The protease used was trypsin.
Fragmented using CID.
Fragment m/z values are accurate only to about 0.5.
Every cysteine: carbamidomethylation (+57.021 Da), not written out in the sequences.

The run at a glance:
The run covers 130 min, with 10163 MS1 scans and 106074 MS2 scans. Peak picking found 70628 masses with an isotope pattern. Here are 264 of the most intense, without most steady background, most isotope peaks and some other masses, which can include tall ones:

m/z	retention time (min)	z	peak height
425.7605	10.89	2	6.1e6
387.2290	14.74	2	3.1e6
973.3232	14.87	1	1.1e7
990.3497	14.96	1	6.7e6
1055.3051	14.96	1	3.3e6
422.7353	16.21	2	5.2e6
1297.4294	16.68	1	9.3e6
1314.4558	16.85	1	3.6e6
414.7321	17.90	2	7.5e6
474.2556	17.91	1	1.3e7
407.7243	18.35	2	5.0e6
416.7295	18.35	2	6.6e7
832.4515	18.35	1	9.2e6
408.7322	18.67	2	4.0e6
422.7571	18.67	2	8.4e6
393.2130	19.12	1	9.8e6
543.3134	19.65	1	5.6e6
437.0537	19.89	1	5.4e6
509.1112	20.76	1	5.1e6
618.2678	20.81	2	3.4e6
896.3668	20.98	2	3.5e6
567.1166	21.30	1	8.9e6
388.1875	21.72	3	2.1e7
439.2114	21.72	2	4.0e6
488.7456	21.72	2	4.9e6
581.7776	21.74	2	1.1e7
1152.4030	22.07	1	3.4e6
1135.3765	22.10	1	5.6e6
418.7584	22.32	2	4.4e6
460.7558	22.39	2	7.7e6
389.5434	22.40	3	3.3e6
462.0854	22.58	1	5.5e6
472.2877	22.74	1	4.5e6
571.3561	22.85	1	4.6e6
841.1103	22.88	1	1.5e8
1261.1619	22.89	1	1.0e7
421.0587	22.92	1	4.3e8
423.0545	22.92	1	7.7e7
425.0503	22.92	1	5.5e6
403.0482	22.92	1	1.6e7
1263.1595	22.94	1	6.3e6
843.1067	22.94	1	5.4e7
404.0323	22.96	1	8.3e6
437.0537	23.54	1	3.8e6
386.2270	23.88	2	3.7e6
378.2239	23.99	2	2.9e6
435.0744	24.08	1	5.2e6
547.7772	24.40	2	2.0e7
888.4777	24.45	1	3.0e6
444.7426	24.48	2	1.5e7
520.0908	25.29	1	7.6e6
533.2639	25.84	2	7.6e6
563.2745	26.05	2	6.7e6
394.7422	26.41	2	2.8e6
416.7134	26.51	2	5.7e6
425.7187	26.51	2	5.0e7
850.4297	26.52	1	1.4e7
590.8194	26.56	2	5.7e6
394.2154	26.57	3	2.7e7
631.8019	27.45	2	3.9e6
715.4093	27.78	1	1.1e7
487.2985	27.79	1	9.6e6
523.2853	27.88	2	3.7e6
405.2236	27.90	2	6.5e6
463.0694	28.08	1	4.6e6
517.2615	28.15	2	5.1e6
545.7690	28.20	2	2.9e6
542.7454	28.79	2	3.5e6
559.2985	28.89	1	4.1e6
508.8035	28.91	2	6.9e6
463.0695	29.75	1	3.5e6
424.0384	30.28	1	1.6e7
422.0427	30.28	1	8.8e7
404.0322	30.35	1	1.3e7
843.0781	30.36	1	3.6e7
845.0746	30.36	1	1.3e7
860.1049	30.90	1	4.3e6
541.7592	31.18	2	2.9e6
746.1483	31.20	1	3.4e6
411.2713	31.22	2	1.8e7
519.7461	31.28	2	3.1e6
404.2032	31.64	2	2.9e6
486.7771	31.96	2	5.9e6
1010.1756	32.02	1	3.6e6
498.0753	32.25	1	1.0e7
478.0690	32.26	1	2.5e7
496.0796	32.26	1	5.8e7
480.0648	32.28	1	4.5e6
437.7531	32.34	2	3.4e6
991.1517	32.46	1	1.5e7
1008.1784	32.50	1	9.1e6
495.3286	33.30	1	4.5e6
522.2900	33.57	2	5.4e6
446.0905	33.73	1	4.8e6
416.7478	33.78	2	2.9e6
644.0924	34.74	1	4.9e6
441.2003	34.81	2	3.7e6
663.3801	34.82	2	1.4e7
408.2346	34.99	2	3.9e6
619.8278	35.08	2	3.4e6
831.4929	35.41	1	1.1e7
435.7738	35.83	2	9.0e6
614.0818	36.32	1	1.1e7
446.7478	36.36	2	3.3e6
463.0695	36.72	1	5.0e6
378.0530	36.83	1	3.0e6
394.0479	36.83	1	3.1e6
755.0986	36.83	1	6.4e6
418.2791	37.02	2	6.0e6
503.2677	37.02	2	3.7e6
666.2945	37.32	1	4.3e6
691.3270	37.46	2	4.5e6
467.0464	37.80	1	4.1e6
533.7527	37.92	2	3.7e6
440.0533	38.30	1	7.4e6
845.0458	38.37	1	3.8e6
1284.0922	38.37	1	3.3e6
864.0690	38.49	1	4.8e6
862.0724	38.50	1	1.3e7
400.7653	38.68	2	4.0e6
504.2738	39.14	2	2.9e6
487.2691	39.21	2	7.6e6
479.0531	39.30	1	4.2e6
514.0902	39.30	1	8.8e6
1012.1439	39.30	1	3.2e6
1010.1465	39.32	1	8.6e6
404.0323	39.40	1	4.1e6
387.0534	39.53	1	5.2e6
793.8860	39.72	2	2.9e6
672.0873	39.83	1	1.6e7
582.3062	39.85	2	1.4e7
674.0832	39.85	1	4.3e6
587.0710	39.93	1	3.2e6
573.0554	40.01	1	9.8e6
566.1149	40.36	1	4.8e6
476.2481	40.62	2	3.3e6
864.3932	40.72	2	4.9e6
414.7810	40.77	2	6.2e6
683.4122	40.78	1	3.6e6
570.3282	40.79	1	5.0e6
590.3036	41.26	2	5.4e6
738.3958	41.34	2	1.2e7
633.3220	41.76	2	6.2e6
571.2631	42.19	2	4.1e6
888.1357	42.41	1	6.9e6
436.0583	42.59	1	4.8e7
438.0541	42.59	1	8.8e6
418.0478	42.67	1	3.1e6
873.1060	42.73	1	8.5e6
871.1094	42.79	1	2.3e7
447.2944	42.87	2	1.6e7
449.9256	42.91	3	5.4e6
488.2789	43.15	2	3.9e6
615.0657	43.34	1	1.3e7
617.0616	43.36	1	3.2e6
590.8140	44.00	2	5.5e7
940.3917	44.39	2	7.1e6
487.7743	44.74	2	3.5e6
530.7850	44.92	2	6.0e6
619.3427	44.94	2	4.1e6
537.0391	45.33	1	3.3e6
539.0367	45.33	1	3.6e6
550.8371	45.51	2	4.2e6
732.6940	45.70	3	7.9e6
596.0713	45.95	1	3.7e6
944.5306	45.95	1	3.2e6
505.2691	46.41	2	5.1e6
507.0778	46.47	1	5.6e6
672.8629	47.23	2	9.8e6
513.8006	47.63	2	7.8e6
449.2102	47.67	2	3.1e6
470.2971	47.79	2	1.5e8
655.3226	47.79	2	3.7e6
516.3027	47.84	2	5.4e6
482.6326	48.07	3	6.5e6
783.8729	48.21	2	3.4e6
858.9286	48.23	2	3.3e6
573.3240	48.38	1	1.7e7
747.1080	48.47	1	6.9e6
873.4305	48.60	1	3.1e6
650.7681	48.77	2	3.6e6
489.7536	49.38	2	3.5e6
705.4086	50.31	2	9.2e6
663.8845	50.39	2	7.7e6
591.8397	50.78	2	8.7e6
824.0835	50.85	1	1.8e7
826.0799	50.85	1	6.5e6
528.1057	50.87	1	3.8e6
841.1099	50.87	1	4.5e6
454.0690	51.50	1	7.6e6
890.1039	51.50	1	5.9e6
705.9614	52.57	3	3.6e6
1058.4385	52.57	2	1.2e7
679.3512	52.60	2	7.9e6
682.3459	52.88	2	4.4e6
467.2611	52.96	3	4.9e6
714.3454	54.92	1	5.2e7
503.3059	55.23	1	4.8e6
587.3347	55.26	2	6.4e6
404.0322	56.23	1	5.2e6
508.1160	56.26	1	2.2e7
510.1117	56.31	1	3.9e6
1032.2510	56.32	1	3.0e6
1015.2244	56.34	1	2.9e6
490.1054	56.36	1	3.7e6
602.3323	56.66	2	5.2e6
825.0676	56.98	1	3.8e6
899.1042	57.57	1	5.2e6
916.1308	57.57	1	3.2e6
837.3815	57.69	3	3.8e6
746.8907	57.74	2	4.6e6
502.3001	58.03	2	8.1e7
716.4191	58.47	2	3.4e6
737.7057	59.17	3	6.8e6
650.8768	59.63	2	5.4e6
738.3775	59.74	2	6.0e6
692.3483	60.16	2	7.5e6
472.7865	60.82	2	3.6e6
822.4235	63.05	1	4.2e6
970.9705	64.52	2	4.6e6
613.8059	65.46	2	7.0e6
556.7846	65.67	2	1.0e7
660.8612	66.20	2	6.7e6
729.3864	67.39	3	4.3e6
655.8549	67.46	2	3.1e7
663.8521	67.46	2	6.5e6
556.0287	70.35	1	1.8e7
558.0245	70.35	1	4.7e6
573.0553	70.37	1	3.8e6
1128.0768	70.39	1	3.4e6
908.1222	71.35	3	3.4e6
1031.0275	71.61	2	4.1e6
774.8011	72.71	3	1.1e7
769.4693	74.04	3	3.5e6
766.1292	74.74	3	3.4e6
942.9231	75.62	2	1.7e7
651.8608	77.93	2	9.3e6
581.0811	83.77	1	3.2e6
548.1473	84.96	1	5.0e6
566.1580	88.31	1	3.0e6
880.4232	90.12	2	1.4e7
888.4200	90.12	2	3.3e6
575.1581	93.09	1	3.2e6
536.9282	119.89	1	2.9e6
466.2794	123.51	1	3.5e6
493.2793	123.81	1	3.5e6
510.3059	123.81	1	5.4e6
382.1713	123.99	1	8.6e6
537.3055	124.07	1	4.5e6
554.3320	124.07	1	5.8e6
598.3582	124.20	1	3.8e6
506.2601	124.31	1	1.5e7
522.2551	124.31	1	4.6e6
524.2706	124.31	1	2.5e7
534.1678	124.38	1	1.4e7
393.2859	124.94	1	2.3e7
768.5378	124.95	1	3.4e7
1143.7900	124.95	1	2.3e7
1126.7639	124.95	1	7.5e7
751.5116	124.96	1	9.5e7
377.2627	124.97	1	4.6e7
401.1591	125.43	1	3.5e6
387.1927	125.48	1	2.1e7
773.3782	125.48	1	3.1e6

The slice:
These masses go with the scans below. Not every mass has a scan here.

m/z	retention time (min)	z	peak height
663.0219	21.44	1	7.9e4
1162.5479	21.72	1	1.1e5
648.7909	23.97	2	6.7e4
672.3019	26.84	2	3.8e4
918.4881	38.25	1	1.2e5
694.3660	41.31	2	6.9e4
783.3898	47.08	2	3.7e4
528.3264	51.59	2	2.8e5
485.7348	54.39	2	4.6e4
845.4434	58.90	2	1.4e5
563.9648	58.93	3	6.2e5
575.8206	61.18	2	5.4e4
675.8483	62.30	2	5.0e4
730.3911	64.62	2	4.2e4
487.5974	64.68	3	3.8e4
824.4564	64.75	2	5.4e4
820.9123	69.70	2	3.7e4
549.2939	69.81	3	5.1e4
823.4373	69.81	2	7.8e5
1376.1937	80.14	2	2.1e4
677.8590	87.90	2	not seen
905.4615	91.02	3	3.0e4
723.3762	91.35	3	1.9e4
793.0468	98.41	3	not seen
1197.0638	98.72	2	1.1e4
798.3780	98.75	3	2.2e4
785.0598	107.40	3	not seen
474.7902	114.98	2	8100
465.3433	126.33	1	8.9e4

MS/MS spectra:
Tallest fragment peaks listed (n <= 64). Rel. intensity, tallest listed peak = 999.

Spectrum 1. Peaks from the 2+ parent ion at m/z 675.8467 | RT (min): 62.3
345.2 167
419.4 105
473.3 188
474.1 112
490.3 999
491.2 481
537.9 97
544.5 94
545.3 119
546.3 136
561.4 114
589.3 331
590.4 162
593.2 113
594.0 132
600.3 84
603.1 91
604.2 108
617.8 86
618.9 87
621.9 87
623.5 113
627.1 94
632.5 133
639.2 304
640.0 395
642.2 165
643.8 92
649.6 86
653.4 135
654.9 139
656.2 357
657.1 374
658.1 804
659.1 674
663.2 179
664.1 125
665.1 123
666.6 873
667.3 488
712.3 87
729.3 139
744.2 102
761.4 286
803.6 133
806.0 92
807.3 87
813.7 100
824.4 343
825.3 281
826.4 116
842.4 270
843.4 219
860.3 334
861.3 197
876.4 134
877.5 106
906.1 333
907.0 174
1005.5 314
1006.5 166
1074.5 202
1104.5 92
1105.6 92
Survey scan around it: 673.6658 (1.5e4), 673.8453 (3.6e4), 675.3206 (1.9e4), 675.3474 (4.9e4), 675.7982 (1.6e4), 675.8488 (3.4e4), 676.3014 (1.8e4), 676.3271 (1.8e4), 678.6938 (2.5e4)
Putative IDs:
* NMVESLSVPAFR with an M+1 precursor (98%)
Ions assigned:
* 345.2 = b3
* 474.1 = b4
* 490.3 = y4
* 589.3 = y5
* 590.4 = y5 M+1
* 666.6 = precursor-H2O 2+
* 667.3 = precursor-NH3 2+
* 761.4 = b7
* 842.4 = b8-H2O
* 860.3 = b8
* 861.3 = b8 M+1
* 876.4 = y8
* 1005.5 = y9
* 1006.5 = y9 M+1
* 1104.5 = y10

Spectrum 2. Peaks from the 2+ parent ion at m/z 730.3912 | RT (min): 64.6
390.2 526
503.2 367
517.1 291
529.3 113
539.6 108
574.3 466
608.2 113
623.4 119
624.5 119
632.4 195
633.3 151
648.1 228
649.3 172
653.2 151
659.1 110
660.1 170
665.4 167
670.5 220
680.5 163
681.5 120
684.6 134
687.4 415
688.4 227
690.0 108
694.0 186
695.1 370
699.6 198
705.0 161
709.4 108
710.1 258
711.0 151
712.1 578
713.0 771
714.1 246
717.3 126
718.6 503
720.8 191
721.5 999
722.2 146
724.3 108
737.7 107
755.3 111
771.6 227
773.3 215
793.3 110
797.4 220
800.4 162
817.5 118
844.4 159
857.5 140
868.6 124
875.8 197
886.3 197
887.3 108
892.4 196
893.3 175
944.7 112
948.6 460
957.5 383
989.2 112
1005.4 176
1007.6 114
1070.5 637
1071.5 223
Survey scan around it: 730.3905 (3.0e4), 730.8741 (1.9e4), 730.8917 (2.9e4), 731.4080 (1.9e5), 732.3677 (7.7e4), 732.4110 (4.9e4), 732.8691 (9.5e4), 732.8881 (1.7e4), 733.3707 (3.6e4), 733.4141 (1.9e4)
Putative IDs:
* SQESDLILAISQR (90%)
Ions assigned:
* 390.2 = y3
* 503.2 = y4
* 574.3 = y5
* 687.4 = y6
* 688.4 = y6 M+1
* 721.5 = precursor-H2O 2+
* 755.3 = b7-H2O
* 773.3 = b7
* 800.4 = y7
* 886.3 = b8
* 887.3 = b8 M+1
* 957.5 = b9
* 1070.5 = b10
* 1071.5 = b10 M+1

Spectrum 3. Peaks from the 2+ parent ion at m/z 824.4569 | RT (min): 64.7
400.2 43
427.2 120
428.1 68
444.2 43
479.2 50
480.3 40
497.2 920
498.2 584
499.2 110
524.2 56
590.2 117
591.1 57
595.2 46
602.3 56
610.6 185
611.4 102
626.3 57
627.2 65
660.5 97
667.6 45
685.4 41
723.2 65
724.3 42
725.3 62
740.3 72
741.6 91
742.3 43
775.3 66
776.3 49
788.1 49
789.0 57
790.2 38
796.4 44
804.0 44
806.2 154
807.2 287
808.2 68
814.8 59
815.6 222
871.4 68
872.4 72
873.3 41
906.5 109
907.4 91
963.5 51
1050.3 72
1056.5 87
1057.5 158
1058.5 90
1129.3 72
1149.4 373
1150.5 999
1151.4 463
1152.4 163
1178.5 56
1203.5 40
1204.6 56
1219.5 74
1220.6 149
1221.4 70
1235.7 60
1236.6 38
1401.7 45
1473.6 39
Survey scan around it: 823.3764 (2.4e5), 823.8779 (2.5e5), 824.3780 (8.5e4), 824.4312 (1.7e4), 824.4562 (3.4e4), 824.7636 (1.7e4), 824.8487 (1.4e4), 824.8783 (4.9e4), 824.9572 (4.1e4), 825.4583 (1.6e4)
Putative IDs:
* VVDVGGGTGFTTLGIVR (90%)
Ions assigned:
* 427.2 = y4-NH3
* 444.2 = y4
* 590.2 = y12 2+
* 685.4 = b8
* 741.6 = y7-H2O
* 815.6 = precursor-H2O 2+
* 871.4 = b10-H2O
* 906.5 = y8
* 963.5 = y9
* 1178.5 = y12
* 1204.6 = b13
* 1235.7 = y13
* 1236.6 = y13 M+1

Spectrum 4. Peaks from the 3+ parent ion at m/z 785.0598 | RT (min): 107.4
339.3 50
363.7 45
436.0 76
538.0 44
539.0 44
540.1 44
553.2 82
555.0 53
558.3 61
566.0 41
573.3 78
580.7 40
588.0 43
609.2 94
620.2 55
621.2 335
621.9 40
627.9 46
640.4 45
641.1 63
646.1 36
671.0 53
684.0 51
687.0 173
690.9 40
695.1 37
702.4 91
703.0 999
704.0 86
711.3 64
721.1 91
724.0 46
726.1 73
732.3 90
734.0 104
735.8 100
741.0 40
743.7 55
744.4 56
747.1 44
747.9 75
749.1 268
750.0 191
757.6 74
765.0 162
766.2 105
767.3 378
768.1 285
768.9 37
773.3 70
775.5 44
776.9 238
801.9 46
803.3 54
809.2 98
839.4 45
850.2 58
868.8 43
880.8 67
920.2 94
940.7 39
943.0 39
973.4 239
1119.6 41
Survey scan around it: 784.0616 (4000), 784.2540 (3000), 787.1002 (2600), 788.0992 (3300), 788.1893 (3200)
Putative IDs: none found

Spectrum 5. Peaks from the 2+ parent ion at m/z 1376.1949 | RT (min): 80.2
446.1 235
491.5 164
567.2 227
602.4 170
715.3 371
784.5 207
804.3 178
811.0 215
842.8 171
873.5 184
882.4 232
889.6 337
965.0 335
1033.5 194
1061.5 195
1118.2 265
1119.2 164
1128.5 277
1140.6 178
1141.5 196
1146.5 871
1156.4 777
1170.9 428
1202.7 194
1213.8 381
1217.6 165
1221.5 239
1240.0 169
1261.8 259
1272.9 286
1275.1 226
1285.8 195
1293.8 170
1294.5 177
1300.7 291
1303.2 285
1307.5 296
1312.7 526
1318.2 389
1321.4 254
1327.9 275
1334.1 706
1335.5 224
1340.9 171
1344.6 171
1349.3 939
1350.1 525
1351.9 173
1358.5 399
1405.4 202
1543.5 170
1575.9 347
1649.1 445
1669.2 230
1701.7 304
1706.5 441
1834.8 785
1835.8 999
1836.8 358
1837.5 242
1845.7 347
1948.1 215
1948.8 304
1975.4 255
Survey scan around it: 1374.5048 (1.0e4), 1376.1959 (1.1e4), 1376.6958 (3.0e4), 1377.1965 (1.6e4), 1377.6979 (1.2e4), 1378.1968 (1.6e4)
Putative IDs:
* PIDNGPPILPEAYLDISGSSINPSER (90%)
Ions assigned:
* 602.4 = y5
* 715.3 = y6
* 804.3 = b8
* 889.6 = y8
* 1033.5 = y10
* 1128.5 = y11-H2O or y21 2+
* 1146.5 = y11
* 1156.4 = y22 2+
* 1213.8 = y23 2+
* 1327.9 = y25 2+
* 1834.8 = y17
* 1835.8 = y17 M+1
* 1948.1 = y18

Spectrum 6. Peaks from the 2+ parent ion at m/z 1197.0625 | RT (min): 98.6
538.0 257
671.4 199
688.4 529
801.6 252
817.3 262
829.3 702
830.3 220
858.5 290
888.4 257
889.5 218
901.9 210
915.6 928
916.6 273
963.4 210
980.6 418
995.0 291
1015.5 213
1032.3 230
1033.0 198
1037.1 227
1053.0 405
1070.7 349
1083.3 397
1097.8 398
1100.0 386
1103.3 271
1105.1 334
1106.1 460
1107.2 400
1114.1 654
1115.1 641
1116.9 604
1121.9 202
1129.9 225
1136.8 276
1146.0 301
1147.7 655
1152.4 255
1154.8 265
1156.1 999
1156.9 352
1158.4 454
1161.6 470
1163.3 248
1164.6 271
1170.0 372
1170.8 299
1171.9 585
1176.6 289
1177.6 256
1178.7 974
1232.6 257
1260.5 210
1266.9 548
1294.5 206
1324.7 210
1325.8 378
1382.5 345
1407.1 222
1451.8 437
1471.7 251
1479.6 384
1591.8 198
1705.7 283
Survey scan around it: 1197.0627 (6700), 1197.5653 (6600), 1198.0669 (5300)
Putative IDs:
* YDDLSEQAFYM(ox)VGGIEEVIAK (90%)
Ions assigned:
* 671.4 = y6-NH3
* 688.4 = y6
* 801.6 = y7
* 858.5 = y8
* 915.6 = y9
* 916.6 = y9 M+1
* 1161.6 = y11
* 1232.6 = b10
* 1324.7 = y12
* 1471.7 = y13
* 1705.7 = b15

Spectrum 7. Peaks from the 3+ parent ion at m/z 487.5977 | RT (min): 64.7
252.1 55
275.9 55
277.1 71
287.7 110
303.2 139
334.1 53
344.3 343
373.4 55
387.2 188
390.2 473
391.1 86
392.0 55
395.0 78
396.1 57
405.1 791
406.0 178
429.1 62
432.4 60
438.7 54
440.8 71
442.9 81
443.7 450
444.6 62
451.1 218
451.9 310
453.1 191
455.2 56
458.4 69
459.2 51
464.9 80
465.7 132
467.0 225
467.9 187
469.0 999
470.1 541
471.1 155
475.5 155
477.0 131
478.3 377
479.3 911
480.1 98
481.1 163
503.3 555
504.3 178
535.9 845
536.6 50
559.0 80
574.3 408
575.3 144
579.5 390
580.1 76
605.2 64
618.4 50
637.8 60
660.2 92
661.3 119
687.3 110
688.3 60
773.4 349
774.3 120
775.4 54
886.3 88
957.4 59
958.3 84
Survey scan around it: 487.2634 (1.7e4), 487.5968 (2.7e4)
Putative IDs:
* SQESDLILAISQR with an M+1 precursor (99%)
Ions assigned:
* 287.7 = y5 2+
* 303.2 = y2
* 344.3 = y6 2+
* 387.2 = b7 2+
* 390.2 = y3
* 391.1 = y3 M+1
* 443.7 = b8 2+
* 479.3 = b9 2+
* 503.3 = y4
* 504.3 = y4 M+1
* 535.9 = b10 2+
* 574.3 = y5
* 575.3 = y5 M+1
* 579.5 = b11 2+
* 660.2 = b6
* 687.3 = y6
* 688.3 = y6 M+1
* 773.4 = b7
* 774.3 = b7 M+1
* 886.3 = b8
* 957.4 = b9

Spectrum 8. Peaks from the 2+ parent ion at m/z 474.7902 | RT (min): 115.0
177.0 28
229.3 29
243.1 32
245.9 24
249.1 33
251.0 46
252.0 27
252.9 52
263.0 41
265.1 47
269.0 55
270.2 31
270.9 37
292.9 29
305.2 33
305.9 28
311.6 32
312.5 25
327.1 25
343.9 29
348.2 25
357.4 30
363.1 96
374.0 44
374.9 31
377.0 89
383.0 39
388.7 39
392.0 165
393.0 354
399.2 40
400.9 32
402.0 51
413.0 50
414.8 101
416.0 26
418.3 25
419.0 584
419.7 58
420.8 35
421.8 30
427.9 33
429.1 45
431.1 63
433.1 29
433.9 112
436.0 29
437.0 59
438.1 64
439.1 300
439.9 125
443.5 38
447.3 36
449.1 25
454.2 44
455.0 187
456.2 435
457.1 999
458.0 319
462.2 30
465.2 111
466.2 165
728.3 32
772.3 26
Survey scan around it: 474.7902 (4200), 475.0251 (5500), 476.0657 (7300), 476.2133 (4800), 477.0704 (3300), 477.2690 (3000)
Putative IDs: no peptide assigned

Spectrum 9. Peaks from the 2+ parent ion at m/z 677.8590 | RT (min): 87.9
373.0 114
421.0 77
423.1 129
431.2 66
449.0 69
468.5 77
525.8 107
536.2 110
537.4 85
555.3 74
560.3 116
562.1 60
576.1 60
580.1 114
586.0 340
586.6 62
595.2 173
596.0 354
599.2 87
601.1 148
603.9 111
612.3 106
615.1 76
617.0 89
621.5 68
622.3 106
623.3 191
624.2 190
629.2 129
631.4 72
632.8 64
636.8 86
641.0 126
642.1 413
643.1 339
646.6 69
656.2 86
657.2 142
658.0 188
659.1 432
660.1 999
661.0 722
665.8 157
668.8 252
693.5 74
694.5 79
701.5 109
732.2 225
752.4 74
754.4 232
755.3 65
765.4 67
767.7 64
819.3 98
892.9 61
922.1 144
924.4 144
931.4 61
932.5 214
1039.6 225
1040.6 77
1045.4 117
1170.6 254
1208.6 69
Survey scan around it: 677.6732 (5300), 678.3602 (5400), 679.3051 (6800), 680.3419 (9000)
Putative IDs:
* ALMDGLMSLIYK (99%)
Ions assigned:
* 423.1 = y3
* 431.2 = b4
* 536.2 = y4
* 586.0 = y10 2+
* 601.1 = b6
* 623.3 = y5
* 642.1 = y11 2+
* 668.8 = precursor-H2O 2+
* 732.2 = b7
* 754.4 = y6
* 755.3 = y6 M+1
* 819.3 = b8
* 924.4 = y8
* 932.5 = b9
* 1039.6 = y9
* 1040.6 = y9 M+1
* 1045.4 = b10
* 1170.6 = y10
* 1208.6 = b11

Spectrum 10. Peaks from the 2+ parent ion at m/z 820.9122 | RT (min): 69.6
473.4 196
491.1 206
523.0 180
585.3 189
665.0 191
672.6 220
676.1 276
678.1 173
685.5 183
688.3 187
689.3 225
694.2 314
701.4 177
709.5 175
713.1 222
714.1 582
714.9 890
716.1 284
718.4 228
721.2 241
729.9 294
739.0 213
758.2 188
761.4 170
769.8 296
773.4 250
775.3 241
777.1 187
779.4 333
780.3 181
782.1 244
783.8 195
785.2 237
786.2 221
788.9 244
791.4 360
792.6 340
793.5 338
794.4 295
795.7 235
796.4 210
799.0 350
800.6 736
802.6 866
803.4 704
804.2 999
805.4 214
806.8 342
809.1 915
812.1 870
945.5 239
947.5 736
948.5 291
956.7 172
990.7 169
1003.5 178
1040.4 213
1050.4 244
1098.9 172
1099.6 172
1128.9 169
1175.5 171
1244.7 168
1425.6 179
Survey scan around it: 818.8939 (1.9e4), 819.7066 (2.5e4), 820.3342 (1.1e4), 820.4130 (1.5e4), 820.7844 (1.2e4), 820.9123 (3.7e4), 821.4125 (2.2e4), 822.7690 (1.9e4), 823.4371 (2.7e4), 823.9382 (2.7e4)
Putative IDs:
* NTYSDLFDTPVLAGK (90%)
Ions assigned:
* 676.1 = b6-H2O
* 685.5 = y7
* 694.2 = b6
* 800.6 = y8
* 812.1 = precursor-H2O 2+
* 947.5 = y9
* 948.5 = y9 M+1
* 1040.4 = b9-NH3
* 1175.5 = y11
* 1425.6 = y13

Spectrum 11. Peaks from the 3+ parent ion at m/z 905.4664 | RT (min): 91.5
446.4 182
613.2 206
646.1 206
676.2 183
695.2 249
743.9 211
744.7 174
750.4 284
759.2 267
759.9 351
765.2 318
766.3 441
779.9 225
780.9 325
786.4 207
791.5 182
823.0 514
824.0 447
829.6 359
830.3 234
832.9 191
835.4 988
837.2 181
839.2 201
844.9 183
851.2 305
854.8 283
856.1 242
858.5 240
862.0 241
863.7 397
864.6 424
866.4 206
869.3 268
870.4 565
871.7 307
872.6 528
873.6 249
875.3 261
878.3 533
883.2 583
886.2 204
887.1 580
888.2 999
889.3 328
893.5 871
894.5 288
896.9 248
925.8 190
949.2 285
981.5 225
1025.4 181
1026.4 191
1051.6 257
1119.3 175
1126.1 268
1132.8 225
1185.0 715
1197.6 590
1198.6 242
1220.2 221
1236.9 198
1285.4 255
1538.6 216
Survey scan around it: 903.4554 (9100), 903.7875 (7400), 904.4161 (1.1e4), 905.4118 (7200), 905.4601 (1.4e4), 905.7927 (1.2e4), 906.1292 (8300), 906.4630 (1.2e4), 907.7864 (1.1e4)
Putative IDs:
* IHIVGVFTEFSGTEFTNFLEVAEK (85%)
Ions assigned:
* 446.4 = y4
* 695.2 = b13 2+
* 750.4 = b14-H2O 2+
* 759.2 = b14 2+
* 766.3 = b7
* 786.4 = y14 2+
* 832.9 = b15 2+
* 835.4 = y7
* 883.2 = b16 2+
* 949.2 = y8
* 1185.0 = b21 2+
* 1197.6 = y10
* 1198.6 = y10 M+1
* 1220.2 = b22 2+

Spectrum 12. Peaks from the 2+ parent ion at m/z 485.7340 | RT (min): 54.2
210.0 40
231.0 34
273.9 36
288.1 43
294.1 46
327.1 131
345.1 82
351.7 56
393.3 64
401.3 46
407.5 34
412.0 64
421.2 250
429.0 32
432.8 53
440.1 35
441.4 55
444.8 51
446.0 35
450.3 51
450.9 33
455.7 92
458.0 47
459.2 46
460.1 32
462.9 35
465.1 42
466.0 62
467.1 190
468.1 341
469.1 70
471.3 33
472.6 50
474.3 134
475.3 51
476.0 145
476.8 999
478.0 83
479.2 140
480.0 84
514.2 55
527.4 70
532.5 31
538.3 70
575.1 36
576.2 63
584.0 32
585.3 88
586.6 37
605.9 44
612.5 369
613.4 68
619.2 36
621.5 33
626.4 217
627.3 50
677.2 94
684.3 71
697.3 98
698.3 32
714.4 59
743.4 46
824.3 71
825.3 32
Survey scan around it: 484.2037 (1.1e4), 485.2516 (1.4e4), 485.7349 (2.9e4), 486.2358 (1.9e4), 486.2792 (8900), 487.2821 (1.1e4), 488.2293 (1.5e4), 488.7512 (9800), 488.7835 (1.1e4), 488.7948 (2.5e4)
Putative IDs:
* (ac)-SGSAFNAFK (99%)
Ions assigned:
* 294.1 = y2
* 327.1 = b4-H2O
* 345.1 = b4
* 421.2 = y8 2+
* 476.8 = precursor-H2O 2+
* 479.2 = y4
* 626.4 = y5
* 627.3 = y5 M+1
* 677.2 = b7
* 697.3 = y6
* 698.3 = y6 M+1

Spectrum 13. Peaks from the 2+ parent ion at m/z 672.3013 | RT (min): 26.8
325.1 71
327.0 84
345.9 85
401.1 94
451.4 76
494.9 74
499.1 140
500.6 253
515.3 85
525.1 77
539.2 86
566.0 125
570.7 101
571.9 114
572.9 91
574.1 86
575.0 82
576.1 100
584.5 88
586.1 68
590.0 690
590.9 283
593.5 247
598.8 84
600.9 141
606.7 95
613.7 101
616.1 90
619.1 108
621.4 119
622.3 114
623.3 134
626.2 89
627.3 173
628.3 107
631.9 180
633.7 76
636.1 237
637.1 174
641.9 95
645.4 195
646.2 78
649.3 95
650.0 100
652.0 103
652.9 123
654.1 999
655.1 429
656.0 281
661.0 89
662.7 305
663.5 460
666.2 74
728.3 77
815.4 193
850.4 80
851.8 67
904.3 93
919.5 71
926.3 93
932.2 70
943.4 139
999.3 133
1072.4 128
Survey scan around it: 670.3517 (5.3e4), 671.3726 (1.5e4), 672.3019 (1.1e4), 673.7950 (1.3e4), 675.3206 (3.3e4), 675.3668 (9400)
Putative IDs:
* SAIEQSTSDYDK (99%)
Ions assigned:
* 401.1 = b4
* 593.5 = y10 2+
* 616.1 = b6
* 627.3 = y5
* 663.5 = precursor-H2O 2+
* 728.3 = y6
* 815.4 = y7
* 919.5 = b9
* 943.4 = y8
* 1072.4 = y9

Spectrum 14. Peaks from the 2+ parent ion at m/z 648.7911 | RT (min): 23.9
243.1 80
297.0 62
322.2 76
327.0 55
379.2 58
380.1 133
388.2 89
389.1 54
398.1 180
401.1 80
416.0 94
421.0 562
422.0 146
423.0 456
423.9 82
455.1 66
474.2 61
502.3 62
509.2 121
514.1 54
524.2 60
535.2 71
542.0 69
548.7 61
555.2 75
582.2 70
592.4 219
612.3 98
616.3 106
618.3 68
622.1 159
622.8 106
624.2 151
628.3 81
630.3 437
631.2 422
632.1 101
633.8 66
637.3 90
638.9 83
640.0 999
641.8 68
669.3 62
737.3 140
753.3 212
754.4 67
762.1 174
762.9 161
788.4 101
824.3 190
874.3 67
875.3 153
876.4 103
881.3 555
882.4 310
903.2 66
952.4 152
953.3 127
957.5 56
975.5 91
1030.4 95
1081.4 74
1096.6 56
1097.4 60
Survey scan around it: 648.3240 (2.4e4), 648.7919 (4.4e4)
Putative IDs:
* LSGSAGSIDDCSK (99%)
Ions assigned:
* 327.0 = b4-H2O
* 388.2 = a5
* 398.1 = b5-H2O
* 455.1 = b6-H2O
* 509.2 = y4
* 548.7 = y11 2+
* 592.4 = y12 2+
* 624.2 = y5
* 640.0 = precursor-H2O 2+
* 737.3 = y6
* 788.4 = b9
* 824.3 = y7
* 881.3 = y8
* 882.4 = y8 M+1
* 903.2 = b10
* 952.4 = y9
* 1096.6 = y11

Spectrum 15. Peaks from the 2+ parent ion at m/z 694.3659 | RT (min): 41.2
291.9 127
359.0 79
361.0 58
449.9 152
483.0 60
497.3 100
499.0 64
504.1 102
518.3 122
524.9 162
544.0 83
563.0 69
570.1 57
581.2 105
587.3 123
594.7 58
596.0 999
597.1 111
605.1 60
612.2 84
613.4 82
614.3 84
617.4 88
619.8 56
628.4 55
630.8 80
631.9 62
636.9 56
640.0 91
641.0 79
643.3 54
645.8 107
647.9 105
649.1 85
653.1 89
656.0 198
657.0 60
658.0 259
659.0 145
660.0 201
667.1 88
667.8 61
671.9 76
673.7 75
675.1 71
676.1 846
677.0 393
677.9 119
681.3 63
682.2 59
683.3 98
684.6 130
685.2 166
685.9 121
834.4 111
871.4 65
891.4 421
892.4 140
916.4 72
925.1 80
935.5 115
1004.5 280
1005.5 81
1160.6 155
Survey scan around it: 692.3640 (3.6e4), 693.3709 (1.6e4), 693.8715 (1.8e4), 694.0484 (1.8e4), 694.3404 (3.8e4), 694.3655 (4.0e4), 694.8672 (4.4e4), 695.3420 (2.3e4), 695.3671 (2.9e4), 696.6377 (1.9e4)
Putative IDs:
* VQGVIGPCTSLEK (90%)
Ions assigned:
* 497.3 = b5
* 685.2 = precursor-H2O 2+
* 834.4 = y7
* 891.4 = y8
* 892.4 = y8 M+1
* 1004.5 = y9
* 1005.5 = y9 M+1
* 1160.6 = y11

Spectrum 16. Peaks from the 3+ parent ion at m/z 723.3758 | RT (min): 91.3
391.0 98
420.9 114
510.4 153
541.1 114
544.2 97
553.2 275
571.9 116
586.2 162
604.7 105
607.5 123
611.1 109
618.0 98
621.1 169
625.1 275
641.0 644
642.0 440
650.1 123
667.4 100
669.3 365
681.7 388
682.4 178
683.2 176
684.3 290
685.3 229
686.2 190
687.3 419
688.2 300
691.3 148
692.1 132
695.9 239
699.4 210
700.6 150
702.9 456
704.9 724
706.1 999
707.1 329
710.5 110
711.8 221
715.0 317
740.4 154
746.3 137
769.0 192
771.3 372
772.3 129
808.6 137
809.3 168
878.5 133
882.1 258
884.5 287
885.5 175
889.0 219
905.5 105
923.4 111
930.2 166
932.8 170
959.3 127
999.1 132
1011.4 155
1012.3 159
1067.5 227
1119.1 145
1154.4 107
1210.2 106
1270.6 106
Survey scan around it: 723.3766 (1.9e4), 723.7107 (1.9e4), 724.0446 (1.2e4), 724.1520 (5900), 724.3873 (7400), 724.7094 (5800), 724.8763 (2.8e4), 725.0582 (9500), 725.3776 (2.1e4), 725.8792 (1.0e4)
Putative IDs:
* TTKPTLDLADDLLSMFTASK (99%)
Ions assigned:
* 553.2 = y5
* 586.2 = b11 2+
* 650.1 = y12 2+ or y18-H2O 3+
* 684.3 = y6
* 699.4 = b13 2+
* 706.1 = y13 2+
* 771.3 = y7
* 772.3 = y7 M+1
* 808.6 = b15 2+
* 882.1 = b16 2+
* 884.5 = y8
* 885.5 = y8 M+1
* 923.4 = b17-H2O 2+ or b9-H2O
* 932.8 = b17 2+
* 1011.4 = b19 2+

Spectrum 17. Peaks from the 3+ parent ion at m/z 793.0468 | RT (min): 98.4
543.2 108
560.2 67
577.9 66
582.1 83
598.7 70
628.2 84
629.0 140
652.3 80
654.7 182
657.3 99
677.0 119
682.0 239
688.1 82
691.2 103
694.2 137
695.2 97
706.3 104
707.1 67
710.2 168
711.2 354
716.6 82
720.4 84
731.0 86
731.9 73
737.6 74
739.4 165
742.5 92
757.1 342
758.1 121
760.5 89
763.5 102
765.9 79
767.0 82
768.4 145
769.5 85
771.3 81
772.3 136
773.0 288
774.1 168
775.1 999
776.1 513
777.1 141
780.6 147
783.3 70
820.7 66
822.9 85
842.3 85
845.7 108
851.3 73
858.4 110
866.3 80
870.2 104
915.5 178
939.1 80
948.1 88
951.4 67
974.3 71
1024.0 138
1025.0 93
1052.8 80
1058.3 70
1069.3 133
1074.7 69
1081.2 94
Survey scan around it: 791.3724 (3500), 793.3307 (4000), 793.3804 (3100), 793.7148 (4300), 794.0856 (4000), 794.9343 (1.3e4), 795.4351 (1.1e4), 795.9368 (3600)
Compared with scan 6, this peptide measures about 15.99 Da lighter. The peaks in common include that scan's y6, y8 and y9.
Putative IDs:
* YDDLSEQAFYMVGGIEEVIAK (90%)
Ions assigned:
* 654.7 = y12 2+
* 688.1 = y6
* 760.5 = b13 2+
* 783.3 = y7-H2O
* 851.3 = b7
* 858.4 = y8
* 915.5 = y9
* 974.3 = b17 2+
* 1024.0 = b18 2+
* 1069.3 = b9

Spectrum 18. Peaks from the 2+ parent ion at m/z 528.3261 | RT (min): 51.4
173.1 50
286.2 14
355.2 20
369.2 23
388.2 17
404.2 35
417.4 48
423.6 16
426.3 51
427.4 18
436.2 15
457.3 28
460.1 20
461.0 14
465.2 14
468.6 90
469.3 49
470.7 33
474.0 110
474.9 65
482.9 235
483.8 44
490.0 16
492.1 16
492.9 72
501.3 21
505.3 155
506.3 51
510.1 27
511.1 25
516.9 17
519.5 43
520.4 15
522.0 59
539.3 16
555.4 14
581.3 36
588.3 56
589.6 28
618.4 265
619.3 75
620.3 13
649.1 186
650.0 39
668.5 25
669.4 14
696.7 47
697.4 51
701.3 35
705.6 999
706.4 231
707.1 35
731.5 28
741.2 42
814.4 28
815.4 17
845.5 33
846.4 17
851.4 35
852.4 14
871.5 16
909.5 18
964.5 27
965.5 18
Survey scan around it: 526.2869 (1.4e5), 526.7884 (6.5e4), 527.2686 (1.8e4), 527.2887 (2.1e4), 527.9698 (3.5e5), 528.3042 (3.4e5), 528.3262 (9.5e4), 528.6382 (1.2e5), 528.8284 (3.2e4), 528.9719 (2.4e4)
Putative IDs:
* AAVLLLDNVK (90%)
Ions assigned:
* 468.6 = b5
* 492.9 = y9 2+
* 519.5 = precursor-H2O 2+
* 581.3 = b6
* 588.3 = y5
* 668.5 = a7
* 701.3 = y6
* 814.4 = y7
* 815.4 = y7 M+1

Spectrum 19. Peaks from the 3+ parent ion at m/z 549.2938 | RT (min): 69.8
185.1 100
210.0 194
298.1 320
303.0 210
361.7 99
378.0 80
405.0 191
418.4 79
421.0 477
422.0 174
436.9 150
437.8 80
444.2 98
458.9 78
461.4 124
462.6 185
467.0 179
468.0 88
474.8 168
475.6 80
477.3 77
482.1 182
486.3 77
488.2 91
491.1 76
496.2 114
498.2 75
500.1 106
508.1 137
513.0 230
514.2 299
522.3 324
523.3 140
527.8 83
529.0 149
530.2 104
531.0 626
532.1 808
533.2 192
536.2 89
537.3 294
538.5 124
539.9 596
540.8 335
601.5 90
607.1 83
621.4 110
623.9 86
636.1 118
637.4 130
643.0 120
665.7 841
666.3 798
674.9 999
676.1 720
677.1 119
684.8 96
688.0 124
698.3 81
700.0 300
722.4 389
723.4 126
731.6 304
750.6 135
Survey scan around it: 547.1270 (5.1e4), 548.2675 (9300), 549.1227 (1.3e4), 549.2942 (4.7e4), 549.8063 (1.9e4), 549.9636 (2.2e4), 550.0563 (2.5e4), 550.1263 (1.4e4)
Putative IDs:
* AIIPTSDPETVFDIK (99%)
Ions assigned:
* 185.1 = b2
* 298.1 = b3
* 474.8 = y8 2+
* 522.3 = y4
* 523.3 = y4 M+1
* 532.1 = y9 2+
* 621.4 = y5
* 674.9 = y12 2+
* 698.3 = b7
* 722.4 = y6
* 723.4 = y6 M+1
* 731.6 = y13 2+
* 750.6 = b14 2+

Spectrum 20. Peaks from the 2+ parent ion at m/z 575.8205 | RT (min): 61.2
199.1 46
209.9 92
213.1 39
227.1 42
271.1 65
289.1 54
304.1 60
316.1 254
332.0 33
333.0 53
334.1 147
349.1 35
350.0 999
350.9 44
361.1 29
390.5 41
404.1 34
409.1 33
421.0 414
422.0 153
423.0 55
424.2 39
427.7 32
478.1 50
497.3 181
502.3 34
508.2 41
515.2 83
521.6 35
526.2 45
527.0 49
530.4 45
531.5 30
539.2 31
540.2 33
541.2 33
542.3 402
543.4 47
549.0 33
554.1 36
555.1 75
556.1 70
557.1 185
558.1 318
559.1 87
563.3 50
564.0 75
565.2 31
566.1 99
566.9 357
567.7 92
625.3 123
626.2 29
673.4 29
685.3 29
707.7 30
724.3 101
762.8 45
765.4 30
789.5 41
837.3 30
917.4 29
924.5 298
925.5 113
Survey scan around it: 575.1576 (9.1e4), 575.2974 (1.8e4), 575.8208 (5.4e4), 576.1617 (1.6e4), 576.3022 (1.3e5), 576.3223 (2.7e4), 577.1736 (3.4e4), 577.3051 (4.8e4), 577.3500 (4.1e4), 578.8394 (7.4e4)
Putative IDs:
* LLSLVFDESK (80%)
Ions assigned:
* 199.1 = a2
* 227.1 = b2
* 409.1 = b4-H2O
* 478.1 = y4
* 526.2 = b5
* 566.9 = precursor-H2O 2+
* 625.3 = y5
* 626.2 = y5 M+1
* 673.4 = b6
* 724.3 = y6
* 837.3 = y7
* 917.4 = b8
* 924.5 = y8
* 925.5 = y8 M+1

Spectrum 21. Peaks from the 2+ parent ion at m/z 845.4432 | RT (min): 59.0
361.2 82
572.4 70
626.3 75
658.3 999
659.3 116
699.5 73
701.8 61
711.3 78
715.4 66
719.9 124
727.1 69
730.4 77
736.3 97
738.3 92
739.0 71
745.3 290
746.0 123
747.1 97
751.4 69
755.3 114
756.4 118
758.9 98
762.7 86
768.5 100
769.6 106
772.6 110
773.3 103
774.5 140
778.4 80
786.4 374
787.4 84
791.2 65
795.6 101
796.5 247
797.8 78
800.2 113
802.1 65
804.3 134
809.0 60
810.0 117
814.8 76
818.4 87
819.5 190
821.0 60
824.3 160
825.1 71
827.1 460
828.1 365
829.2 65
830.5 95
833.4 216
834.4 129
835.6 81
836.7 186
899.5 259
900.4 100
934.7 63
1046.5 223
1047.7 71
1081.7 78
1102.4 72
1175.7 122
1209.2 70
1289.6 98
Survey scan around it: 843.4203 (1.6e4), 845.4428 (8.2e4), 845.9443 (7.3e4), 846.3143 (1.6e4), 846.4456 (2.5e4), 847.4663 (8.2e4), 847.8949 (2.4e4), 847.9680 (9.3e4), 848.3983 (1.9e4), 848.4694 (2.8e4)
Putative IDs:
* SLSINEFLKPAEGER (99%)
Ions assigned:
* 361.2 = y3
* 626.3 = b6-H2O
* 658.3 = y6
* 659.3 = y6 M+1
* 701.8 = y12 2+
* 745.3 = y13 2+
* 773.3 = b7-H2O
* 786.4 = y7
* 787.4 = y7 M+1
* 802.1 = y14 2+
* 836.7 = precursor-H2O 2+
* 899.5 = y8
* 900.4 = y8 M+1
* 1046.5 = y9
* 1047.7 = y9 M+1
* 1175.7 = y10
* 1289.6 = y11

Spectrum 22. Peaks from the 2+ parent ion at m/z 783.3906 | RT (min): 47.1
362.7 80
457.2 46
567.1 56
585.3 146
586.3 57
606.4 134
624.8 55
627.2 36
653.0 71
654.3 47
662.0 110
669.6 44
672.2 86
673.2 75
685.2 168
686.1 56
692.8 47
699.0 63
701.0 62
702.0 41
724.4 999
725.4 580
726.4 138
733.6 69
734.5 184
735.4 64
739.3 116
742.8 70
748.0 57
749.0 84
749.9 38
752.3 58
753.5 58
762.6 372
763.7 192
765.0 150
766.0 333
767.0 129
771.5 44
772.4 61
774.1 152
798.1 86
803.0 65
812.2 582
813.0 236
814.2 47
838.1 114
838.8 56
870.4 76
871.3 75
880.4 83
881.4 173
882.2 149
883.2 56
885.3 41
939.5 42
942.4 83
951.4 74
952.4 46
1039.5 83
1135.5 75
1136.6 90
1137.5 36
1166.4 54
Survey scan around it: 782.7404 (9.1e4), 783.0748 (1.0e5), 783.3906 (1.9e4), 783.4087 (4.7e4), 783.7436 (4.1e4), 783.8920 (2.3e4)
Putative IDs:
* DQPAVLGAEPGMQPR (98%)
Ions assigned:
* 606.4 = b6-H2O
* 662.0 = y13 2+
* 685.2 = y6
* 686.1 = y6 M+1
* 734.5 = b8-H2O
* 752.3 = b8
* 881.4 = b9
* 885.3 = y8
* 942.4 = y9
* 1136.6 = y11-H2O
* 1166.4 = b12

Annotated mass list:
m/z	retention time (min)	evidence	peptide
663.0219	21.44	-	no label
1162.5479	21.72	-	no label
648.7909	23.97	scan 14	LSGSAGSIDDCSK
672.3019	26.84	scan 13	SAIEQSTSDYDK
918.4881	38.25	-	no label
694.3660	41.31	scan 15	VQGVIGPCTSLEK
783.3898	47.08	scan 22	DQPAVLGAEPGMQPR
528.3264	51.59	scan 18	AAVLLLDNVK
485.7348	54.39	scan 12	(ac)-SGSAFNAFK
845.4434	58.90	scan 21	SLSINEFLKPAEGER
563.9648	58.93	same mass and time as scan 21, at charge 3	SLSINEFLKPAEGER
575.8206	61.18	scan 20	LLSLVFDESK (uncertain)
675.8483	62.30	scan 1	NMVESLSVPAFR with an M+1 precursor
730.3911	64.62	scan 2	SQESDLILAISQR
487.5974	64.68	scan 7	SQESDLILAISQR with an M+1 precursor
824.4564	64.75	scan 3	VVDVGGGTGFTTLGIVR
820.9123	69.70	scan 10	NTYSDLFDTPVLAGK
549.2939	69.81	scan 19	AIIPTSDPETVFDIK
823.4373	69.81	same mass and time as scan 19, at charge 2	AIIPTSDPETVFDIK
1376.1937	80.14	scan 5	PIDNGPPILPEAYLDISGSSINPSER
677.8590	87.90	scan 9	ALMDGLMSLIYK
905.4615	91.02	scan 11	IHIVGVFTEFSGTEFTNFLEVAEK
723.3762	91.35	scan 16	TTKPTLDLADDLLSMFTASK
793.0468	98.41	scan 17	YDDLSEQAFYMVGGIEEVIAK
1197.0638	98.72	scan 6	YDDLSEQAFYM(ox)VGGIEEVIAK
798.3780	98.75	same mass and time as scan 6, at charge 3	YDDLSEQAFYM(ox)VGGIEEVIAK
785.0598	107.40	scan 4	no label
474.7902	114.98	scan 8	no label
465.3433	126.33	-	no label